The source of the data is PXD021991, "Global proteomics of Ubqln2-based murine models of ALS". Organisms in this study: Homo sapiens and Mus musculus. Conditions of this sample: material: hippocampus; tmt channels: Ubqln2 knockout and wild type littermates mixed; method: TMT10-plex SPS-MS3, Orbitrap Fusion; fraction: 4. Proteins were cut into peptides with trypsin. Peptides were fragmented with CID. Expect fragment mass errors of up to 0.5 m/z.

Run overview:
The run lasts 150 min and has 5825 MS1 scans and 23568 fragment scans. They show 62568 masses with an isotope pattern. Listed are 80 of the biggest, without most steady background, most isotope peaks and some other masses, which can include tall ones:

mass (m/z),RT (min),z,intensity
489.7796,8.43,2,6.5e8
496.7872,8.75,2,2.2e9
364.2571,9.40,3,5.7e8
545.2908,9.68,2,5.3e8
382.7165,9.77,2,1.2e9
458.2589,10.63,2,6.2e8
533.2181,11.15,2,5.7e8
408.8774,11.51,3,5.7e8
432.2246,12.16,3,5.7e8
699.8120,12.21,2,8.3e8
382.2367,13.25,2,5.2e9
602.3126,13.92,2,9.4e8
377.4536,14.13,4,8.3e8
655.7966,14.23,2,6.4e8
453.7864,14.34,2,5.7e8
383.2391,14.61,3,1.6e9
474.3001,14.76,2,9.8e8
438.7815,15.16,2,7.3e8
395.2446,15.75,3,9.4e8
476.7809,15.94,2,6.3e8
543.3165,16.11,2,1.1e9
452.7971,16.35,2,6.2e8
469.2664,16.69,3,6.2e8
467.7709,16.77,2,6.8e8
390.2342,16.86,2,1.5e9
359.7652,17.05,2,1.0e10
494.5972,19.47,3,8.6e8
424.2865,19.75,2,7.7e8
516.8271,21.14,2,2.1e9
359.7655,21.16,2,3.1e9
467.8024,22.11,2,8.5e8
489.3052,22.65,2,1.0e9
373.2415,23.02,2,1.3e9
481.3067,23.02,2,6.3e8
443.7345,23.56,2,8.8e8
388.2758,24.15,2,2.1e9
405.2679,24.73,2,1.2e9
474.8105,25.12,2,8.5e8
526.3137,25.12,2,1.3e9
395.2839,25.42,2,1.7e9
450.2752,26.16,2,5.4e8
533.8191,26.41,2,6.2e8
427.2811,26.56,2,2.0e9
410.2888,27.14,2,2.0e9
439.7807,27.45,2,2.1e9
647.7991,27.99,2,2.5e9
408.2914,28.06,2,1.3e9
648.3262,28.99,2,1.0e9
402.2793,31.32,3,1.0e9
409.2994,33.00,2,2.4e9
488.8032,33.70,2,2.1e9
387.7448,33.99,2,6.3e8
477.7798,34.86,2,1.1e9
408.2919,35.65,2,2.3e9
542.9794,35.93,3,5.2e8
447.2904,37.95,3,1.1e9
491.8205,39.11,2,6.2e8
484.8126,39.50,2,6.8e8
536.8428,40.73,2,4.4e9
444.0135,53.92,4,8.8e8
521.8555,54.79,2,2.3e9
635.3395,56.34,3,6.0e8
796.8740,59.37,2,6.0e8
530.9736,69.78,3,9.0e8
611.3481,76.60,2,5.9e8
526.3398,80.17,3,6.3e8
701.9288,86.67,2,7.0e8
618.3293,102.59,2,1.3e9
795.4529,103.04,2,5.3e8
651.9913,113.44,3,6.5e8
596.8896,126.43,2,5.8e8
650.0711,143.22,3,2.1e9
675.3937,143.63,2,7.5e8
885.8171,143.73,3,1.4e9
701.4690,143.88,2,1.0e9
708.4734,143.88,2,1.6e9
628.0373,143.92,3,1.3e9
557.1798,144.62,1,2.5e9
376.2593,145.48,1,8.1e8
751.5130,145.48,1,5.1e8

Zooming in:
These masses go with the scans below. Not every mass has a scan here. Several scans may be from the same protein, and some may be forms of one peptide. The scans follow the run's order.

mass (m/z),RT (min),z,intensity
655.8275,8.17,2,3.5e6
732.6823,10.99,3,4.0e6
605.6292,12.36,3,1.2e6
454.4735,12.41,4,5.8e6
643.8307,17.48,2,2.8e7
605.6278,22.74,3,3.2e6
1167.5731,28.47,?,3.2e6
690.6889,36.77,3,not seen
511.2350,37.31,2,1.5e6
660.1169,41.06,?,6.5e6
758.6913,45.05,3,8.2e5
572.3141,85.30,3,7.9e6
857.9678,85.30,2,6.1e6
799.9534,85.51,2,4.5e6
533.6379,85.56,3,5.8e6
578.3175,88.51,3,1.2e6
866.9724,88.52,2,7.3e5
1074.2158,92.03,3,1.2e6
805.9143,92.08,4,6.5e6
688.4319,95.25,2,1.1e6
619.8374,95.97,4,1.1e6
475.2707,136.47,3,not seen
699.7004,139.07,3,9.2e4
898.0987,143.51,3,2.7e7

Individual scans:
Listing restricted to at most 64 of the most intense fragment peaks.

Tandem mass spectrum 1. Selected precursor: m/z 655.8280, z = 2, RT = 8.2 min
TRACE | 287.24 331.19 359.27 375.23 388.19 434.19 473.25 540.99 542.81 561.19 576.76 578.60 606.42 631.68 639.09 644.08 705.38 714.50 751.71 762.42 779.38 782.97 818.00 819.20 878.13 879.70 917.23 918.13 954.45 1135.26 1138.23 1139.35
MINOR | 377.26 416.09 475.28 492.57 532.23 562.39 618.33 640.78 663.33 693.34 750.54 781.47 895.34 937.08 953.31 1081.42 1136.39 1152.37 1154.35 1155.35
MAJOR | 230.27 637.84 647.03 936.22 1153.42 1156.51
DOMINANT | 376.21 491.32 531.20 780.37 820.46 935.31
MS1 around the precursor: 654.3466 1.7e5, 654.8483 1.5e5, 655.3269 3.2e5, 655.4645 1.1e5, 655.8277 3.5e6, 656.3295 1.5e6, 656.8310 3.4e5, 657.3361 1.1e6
Best candidate: (+229.16)-GEDSSDDK(+229.16) [confident]
Source protein: Neurofilament medium polypeptide (Nefm, P08553)
Peak labels: b1 at 287.24, y1-NH3 at 359.27, y1 at 376.21, y1 iso1 at 377.26, a2 at 388.19, b2 at 416.09, y2-H2O at 473.25, y2 at 491.32, b3 at 531.20, b3 iso1 at 532.23, y3 at 606.42, b4 at 618.33, precursor-H2O++ at 647.03, y4 at 693.34, b5 at 705.38, y5-H2O at 762.42, y5 at 780.37, y5 iso1 at 781.47, b6 at 820.46, y6 at 895.34, b7-H2O at 917.23, b7 at 935.31, b7 iso1 at 936.22

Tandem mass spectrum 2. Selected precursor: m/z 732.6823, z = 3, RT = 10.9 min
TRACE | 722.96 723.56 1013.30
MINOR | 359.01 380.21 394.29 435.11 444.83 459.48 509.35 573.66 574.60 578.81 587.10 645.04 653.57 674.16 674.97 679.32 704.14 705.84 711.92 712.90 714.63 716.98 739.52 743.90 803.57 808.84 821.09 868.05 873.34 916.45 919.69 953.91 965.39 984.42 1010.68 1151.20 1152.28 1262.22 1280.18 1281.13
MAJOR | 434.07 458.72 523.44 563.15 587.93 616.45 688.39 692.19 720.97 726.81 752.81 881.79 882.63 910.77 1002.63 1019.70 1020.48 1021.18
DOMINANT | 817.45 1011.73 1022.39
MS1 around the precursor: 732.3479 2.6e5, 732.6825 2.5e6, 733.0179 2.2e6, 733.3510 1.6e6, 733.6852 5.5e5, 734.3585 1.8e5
Best candidate: (+229.16)-EK(+229.16)AEEEGGSEEEGSDR [confident]
Source protein: Neurofilament medium polypeptide (Nefm, P08553)
Peak labels: b3++ at 394.29, y4 at 434.07, y4 iso1 at 435.11, b4++ at 458.72, b5++ at 523.44, y5 at 563.15, b6++ at 587.93, b7++ at 616.45, b8++ at 645.04, y6-H2O at 674.16, b9-H2O++ at 679.32, a2 or b9++ at 688.39, y6 at 692.19, precursor-H2O+++ at 726.81, b10-H2O++ at 743.90, b10++ at 752.81, b11++ at 817.45, b12++ at 881.79, b4 at 916.45, y15++ at 919.69, b14++ at 953.91, y9 at 965.39, b15++ at 1011.73, y10 at 1022.39

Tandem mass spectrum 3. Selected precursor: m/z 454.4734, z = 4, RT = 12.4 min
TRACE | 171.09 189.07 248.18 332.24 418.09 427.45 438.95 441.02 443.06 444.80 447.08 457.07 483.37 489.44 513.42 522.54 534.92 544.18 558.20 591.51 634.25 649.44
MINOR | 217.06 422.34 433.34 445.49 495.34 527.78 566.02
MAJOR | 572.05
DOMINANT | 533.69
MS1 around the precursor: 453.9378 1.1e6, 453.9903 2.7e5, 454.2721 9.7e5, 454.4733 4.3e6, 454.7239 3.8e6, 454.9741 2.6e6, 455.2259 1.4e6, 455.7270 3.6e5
Best candidate: (+229.16)-TDDDAPSLHSETAAR [fairly confident]
Source protein: Metabotropic glutamate receptor 5 (Grm5, Q3UVX5)
Peak labels: y6 at 634.25

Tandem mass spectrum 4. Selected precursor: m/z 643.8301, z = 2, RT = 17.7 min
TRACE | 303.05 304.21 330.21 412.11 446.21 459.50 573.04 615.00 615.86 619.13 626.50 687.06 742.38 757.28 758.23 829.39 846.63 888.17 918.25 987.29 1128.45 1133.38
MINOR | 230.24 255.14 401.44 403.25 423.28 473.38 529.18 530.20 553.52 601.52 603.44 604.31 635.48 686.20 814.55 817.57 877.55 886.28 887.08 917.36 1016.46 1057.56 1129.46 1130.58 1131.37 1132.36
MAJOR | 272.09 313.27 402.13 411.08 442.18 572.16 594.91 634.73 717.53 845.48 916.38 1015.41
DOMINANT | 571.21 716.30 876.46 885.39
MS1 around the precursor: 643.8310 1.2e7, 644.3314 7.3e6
Best candidate: (+229.16)-GDAGADEAVPR [confident]
Source protein: DOMON domain-containing protein FRRS1L (Frrs1l, B1AXV0)
Peak labels: y2-NH3 at 255.14, y2 at 272.09, b2 at 402.13, b2 iso1 at 403.25, y4 at 442.18, b4 at 530.20, y5 at 571.21, y5 iso1 at 572.16, precursor-H2O++ at 634.73, y6 at 686.20, b6 at 716.30, y7 at 757.28, b7 at 845.48, b7 iso1 at 846.63, y9 at 885.39, y9 iso1 at 886.28, b8 at 916.38, b8 iso1 at 917.36, b9 at 1015.41, b9 iso1 at 1016.46

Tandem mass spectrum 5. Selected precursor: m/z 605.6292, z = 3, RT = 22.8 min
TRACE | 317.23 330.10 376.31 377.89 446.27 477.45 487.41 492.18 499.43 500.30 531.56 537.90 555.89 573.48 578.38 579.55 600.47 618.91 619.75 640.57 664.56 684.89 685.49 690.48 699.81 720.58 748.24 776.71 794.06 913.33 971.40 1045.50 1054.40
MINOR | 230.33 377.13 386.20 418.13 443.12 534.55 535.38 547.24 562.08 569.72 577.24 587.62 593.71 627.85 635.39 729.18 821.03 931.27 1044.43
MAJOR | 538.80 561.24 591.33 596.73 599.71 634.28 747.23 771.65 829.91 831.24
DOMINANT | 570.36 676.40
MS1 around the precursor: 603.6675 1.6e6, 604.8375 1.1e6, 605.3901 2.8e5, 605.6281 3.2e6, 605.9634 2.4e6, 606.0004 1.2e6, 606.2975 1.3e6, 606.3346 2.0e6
Best candidate: (+229.16)-TDDDAPSLHSETAAR [confident]
Source protein: Metabotropic glutamate receptor 5 (Grm5, Q3UVX5)
Peak labels: y3 at 317.23, y7++ at 386.20, b2 at 446.27, y5 at 547.24, b3 at 561.24, b3 iso1 at 562.08, y11++ at 570.36, b9++ at 591.33, precursor-H2O+++ at 599.71, y12++ at 627.85, y6 at 634.28, y6 iso1 at 635.39, b4 or y13-H2O++ at 676.40, b5 at 747.23, b5 iso1 at 748.24, b14++ at 821.03, b7-H2O at 913.33, y9 at 971.40, b8 at 1044.43, b8 iso1 at 1045.50

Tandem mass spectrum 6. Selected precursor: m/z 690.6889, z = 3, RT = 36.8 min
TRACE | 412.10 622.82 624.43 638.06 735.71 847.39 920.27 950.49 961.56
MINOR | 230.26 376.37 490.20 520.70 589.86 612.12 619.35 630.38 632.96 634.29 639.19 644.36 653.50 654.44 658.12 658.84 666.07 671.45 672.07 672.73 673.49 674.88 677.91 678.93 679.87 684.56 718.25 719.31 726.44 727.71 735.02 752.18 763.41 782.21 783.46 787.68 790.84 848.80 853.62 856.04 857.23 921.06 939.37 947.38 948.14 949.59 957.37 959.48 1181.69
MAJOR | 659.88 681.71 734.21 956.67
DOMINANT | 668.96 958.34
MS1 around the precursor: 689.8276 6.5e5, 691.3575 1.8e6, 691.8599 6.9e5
Best candidate: (+229.16)-MEEDSK(+229.16)EEEEK(+229.16) [fairly confident]
Source protein: Protein-L-isoaspartate O-methyltransferase domain-containing protein 1 (Pcmtd1, P59913)
Peak labels: y1 at 376.37, b2 at 490.20, b6++ at 589.86, b3 at 619.35, y3 at 634.29, b7++ at 654.44, y7-H2O++ at 659.88, y7++ at 668.96, b8++ at 719.31, y8++ at 726.44, b4 at 734.21, b4 iso1 at 735.02, y4 at 763.41, b9++ at 783.46, y9++ at 790.84

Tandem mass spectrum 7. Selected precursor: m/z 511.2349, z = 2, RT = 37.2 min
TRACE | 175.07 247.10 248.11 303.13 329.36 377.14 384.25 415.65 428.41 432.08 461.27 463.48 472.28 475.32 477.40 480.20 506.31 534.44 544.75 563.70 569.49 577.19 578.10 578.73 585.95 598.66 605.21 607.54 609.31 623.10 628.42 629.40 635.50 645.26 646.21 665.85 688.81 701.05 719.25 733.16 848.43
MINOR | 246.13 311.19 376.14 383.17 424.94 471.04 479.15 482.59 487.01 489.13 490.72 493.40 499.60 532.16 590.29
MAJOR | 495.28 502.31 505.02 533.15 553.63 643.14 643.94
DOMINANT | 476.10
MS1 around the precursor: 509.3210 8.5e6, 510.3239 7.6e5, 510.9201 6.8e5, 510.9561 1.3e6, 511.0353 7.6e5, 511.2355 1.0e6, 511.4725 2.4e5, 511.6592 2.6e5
Best candidate: (+42.01)-MDSLTEQR [confident]
Source protein: Uncharacterized protein (A0ABJ3HKJ8)
Peak labels: y2 at 303.13, b3 at 376.14, b3 iso1 at 377.14, y3 at 432.08, b4-H2O at 471.04, b4 at 489.13, precursor-H2O++ at 502.31, y4 at 533.15, b5 at 590.29, y5-H2O at 628.42, y5 at 646.21, y7 at 848.43

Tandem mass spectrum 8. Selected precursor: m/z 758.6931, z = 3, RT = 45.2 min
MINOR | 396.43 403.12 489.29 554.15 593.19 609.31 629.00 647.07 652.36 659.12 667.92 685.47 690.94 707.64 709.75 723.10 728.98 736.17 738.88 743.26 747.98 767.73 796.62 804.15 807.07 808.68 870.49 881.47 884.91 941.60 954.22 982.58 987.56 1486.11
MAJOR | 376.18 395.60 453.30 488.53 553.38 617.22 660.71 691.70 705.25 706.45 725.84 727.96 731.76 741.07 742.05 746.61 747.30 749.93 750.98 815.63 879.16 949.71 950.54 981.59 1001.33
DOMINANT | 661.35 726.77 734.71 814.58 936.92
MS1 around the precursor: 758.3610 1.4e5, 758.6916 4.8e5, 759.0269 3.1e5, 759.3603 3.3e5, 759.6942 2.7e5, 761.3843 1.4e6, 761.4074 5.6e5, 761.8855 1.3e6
Best candidate: SDAEDEC(+57.02)FSQEADGK(+229.16)K(+229.16) [confident]
Source protein: Phosphatidylinositol 4-kinase alpha (Pi4ka, E9Q3L2)
Peak labels: y1 at 376.18, b4 at 403.12, y4++ at 453.30, y6++ at 553.38, b6 at 647.07, y8++ at 661.35, y13+++ at 667.92, b12++ at 685.47, y14+++ at 691.70, y9++ at 734.71, b7 at 807.07, y10++ at 814.58, y11++ at 879.16, y12++ at 936.92, b8 at 954.22, y13++ at 1001.33

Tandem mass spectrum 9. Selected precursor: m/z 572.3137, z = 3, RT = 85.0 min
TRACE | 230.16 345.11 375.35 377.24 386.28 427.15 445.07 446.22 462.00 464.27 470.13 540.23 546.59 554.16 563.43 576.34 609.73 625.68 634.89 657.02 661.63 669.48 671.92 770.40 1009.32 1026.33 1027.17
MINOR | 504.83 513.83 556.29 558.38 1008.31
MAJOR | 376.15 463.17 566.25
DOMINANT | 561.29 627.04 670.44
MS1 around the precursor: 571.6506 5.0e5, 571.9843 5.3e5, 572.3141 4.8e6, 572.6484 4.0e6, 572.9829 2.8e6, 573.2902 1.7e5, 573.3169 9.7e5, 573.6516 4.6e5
Best candidate: (+229.16)-YSNSEESLLSK(+229.16) [confident]
Source protein: Phosphatidylinositol 4-kinase alpha (Pi4ka, E9Q3L2)
Peak labels: y1 at 376.15, y1 iso1 at 377.24, y2 at 463.17, y2 iso1 at 464.27, b7-H2O++ at 504.83, b7++ at 513.83, y3-H2O at 558.38, y8++ at 561.29, b9++ at 627.04, b10++ at 670.44, b7-H2O at 1008.31, b7 at 1026.33, b7 iso1 at 1027.17

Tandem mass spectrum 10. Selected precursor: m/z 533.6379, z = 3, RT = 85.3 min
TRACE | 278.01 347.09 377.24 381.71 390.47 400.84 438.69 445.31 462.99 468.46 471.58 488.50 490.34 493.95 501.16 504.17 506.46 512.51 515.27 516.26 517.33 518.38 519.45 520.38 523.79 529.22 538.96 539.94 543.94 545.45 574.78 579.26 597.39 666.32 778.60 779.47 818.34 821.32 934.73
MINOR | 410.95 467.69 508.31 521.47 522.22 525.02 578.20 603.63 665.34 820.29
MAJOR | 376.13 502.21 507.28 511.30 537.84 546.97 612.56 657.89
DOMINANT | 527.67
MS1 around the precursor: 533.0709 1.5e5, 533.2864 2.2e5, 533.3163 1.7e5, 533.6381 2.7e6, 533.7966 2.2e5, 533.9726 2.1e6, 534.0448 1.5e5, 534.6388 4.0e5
Best candidate: (+229.16)-SVLQYNSAMK(+229.16) [confident]
Source protein: Phosphatidylinositol 4-kinase alpha (Pi4ka, E9Q3L2)
Peak labels: y1 at 376.13, y1 iso1 at 377.24, b5++ at 410.95, b6++ at 467.69, b7-H2O++ at 502.21, y2 at 507.28, y2 iso1 at 508.31, b7++ or b3-H2O at 511.30, precursor-H2O+++ at 527.67, b3 at 529.22, b8-H2O++ at 537.84, b8++ at 546.97, y3 at 578.20, y3 iso1 at 579.26, b9++ at 612.56, y4 at 665.34, y4 iso1 at 666.32, b5 at 820.29, b5 iso1 at 821.32

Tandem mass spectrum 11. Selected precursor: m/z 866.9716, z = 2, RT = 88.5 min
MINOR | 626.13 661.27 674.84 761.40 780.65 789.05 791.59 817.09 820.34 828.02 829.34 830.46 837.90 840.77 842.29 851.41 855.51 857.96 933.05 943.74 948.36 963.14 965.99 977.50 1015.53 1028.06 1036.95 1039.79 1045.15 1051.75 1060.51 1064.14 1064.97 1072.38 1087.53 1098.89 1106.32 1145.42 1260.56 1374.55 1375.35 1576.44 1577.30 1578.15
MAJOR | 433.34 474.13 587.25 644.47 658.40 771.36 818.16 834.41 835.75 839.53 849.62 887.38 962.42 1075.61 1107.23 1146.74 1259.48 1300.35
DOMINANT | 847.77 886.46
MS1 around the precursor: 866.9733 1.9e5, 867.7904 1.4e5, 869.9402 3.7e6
Best candidate: (+229.16)-EDIAIN(+0.98)GEVEGK(+229.16) [confident]
Source protein: Neurofilament medium polypeptide (Nefm, P08553)
Peak labels: y2 at 433.34, b2 at 474.13, b3 at 587.25, y4-NH3 at 644.47, b4 at 658.40, y4 at 661.27, b5 at 771.36, y6-H2O at 829.34, y6 at 847.77, precursor-H2O++ at 857.96, b6 at 886.46, b6 iso1 at 887.38, y7 at 962.42, b8 at 1072.38, y8 at 1075.61, y9 at 1146.74, y10 at 1259.48, y10 iso1 at 1260.56, y11 at 1374.55, y11 iso1 at 1375.35

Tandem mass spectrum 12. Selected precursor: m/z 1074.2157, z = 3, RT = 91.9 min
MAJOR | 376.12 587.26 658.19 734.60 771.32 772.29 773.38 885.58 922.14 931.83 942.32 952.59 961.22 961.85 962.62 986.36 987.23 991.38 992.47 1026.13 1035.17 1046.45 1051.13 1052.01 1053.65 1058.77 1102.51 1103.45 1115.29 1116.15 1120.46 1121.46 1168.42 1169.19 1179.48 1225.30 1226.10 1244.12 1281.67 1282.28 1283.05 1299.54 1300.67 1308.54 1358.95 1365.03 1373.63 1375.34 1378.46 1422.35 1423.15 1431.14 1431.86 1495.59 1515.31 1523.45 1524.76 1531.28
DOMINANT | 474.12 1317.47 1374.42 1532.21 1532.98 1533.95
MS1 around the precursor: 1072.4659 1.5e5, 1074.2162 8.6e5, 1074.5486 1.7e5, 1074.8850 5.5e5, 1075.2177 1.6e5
Relative to scan 11, this peptide measures about 1487.70 Da heavier. Recurring here: scan 11's b2, b3, b4 and b5.
Best candidate: (+229.16)-EDIAINGEVEGK(+229.16)EEEEQETQEK(+229.16) [confident]
Source protein: Neurofilament medium polypeptide (Nefm, P08553)
Peak labels: y1 at 376.12, b2 at 474.12, b3 at 587.26, b4 at 658.19, b5 at 771.32, b5 iso1 at 772.29, b6 at 885.58, b13++ at 922.14, b7 at 942.32, y12-H2O++ at 952.59, y12++ at 961.22, b14++ at 986.36, y6 at 991.38, y13++ at 1026.13, b15++ at 1051.13, b16++ at 1115.29, y7 at 1120.46, y16++ at 1168.42, b17++ at 1179.48, y17++ at 1225.30, b18++ at 1244.12, y18++ at 1282.28, b10 at 1299.54, b10 iso1 at 1300.67, y19++ at 1317.47, b20++ at 1358.95, y20++ at 1374.42, y9 at 1378.46, b21++ at 1423.15, y21++ at 1431.86

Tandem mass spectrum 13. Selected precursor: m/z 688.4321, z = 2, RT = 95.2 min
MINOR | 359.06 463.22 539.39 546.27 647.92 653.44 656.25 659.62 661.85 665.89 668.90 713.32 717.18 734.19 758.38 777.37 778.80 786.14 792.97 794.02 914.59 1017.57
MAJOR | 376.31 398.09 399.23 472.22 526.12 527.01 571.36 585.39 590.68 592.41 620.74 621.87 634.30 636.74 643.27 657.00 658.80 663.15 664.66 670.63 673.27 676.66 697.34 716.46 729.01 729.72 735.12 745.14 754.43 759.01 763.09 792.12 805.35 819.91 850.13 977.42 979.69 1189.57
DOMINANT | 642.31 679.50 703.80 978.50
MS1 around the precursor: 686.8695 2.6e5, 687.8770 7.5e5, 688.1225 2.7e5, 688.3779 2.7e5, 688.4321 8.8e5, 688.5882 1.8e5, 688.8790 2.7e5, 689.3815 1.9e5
Best candidate: (+229.16)-ELVAASLSK(+229.16) [confident]
Source protein: Cholesterol transporter ABCA5 (Abca5, Q8K448)
Peak labels: b1 at 359.06, y1 at 376.31, y2 at 463.22, b2 at 472.22, b3 at 571.36, b4 at 642.31, b4 iso1 at 643.27, y4 at 663.15, precursor-H2O++ at 679.50, b5 at 713.32, y5 at 734.19, y6 at 805.35, y8 at 1017.57

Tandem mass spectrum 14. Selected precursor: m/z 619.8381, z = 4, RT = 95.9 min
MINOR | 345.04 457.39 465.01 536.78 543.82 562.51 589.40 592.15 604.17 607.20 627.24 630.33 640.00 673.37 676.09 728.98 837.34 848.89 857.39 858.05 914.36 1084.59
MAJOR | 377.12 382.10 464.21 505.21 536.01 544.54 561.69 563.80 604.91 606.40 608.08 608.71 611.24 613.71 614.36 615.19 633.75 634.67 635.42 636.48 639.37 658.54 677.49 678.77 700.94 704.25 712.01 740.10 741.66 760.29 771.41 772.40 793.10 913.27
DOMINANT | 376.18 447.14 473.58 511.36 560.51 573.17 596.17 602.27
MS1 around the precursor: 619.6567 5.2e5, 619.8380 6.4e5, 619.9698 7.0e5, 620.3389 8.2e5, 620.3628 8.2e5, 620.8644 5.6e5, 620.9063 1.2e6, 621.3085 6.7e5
Best candidate: (+229.16)-DSPPHEEVMVQTHSILAK(+229.16) [confident]
Source protein: Cytosolic carboxypeptidase 1 (Agtpbp1, Q641K1)
Peak labels: b1 at 345.04, y1 at 376.18, b5++ at 382.10, y2 at 447.14, b7++ at 511.36, y3 or b8++ at 560.51, b13+++ at 573.17, b14+++ at 602.27, y4 at 673.37, b16+++ at 677.49, y10++ at 678.77, b11++ at 740.10, y5 at 760.29, y12++ at 793.10, y13++ at 857.39

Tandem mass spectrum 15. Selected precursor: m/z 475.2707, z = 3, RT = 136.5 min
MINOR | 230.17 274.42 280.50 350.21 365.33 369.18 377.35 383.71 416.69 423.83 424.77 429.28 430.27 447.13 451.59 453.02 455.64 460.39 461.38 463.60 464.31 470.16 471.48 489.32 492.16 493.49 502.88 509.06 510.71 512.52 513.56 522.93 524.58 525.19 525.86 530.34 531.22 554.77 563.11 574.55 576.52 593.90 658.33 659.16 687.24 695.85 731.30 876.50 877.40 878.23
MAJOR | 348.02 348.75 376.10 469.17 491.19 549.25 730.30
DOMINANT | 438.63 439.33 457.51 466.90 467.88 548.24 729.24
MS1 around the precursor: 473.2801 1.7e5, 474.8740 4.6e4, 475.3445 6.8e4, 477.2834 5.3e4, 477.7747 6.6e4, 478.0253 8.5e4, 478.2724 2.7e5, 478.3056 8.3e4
Best candidate: (+229.16)-LWEAFGDK(+229.16) [confident]
Source protein: Autophagy-related protein 16-1 (Atg16l1, Q8C0J2)
Peak labels: y4++ at 348.02, b4++ at 365.33, y1 at 376.10, y5++ at 383.71, b5++ at 438.63, precursor-H2O+++ at 469.17, y2 at 491.19, y2 iso1 at 492.16, y3 at 548.24, y3 iso1 at 549.25, b3 at 658.33, b4 at 729.24, b4 iso1 at 730.30, b5 at 876.50, y6-H2O at 877.40, y6-H2O iso1 at 878.23

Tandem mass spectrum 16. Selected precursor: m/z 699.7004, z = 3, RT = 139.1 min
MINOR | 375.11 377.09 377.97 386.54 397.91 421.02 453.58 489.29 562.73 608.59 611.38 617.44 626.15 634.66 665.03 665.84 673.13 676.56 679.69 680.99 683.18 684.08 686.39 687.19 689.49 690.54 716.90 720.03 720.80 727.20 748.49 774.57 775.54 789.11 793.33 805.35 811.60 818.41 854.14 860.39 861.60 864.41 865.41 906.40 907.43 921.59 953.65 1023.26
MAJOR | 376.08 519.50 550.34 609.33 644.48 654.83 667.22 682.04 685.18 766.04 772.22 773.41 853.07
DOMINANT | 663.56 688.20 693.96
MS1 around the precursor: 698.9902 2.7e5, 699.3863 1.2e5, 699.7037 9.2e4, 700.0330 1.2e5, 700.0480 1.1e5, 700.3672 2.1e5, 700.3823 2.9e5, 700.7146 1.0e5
Best candidate: (+229.16)-GTLEYLMSNSPTAQSLR [fairly confident]
Source protein: Cytosolic carboxypeptidase 1 (Agtpbp1, Q641K1)
Peak labels: y3 at 375.11, b8++ at 562.73, b10++ at 663.56, precursor-H2O+++ at 693.96, b5-H2O at 775.54, b5 at 793.33, b14-H2O++ at 853.07, b6 or y16++ at 906.40

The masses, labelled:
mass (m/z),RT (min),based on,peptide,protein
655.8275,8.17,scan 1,(+229.16)-GEDSSDDK(+229.16),Nefm
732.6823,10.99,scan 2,(+229.16)-EK(+229.16)AEEEGGSEEEGSDR,Nefm
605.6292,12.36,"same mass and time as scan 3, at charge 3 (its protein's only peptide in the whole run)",(+229.16)-TDDDAPSLHSETAAR,Grm5 (rests on one peptide)
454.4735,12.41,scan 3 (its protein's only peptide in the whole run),(+229.16)-TDDDAPSLHSETAAR,Grm5 (rests on one peptide)
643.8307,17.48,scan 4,(+229.16)-GDAGADEAVPR,Frrs1l
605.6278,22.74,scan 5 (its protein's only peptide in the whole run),(+229.16)-TDDDAPSLHSETAAR,Grm5 (rests on one peptide)
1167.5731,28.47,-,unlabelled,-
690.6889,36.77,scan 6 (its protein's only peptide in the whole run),(+229.16)-MEEDSK(+229.16)EEEEK(+229.16),Pcmtd1 (rests on one peptide)
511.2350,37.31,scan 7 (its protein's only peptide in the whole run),(+42.01)-MDSLTEQR,Uncharacterized protein (A0ABJ3HKJ8) (rests on one peptide)
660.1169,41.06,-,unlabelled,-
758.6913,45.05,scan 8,SDAEDEC(+57.02)FSQEADGK(+229.16)K(+229.16),Pi4ka
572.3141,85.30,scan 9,(+229.16)-YSNSEESLLSK(+229.16),Pi4ka
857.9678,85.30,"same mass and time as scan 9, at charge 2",(+229.16)-YSNSEESLLSK(+229.16),Pi4ka
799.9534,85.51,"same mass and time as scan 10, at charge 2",(+229.16)-SVLQYNSAMK(+229.16),Pi4ka
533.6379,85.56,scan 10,(+229.16)-SVLQYNSAMK(+229.16),Pi4ka
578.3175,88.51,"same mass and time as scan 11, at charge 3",(+229.16)-EDIAIN(+0.98)GEVEGK(+229.16),Nefm
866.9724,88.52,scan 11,(+229.16)-EDIAIN(+0.98)GEVEGK(+229.16),Nefm
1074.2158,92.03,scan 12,(+229.16)-EDIAINGEVEGK(+229.16)EEEEQETQEK(+229.16),Nefm
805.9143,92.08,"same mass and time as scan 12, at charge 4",(+229.16)-EDIAINGEVEGK(+229.16)EEEEQETQEK(+229.16),Nefm
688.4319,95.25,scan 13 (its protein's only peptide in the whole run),(+229.16)-ELVAASLSK(+229.16),Abca5 (rests on one peptide)
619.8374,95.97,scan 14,(+229.16)-DSPPHEEVMVQTHSILAK(+229.16),Agtpbp1
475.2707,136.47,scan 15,(+229.16)-LWEAFGDK(+229.16),Atg16l1
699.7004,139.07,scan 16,(+229.16)-GTLEYLMSNSPTAQSLR,Agtpbp1
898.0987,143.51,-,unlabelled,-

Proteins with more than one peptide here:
- Scans 1, 2, 11 and 12: 4 peptides of Neurofilament medium polypeptide (Nefm, P08553). These scans cover residues 707-722, 730-751 and 776-783 of its 848 residues.
- Scans 8, 9 and 10: 3 peptides of Phosphatidylinositol 4-kinase alpha (Pi4ka, E9Q3L2). These scans cover residues 200-210, 846-855 and 1829-1844 of its 2105 residues.
- Scans 14 and 16: 2 peptides of Cytosolic carboxypeptidase 1 (Agtpbp1, Q641K1). These scans cover residues 124-141 and 924-940 of its 1218 residues.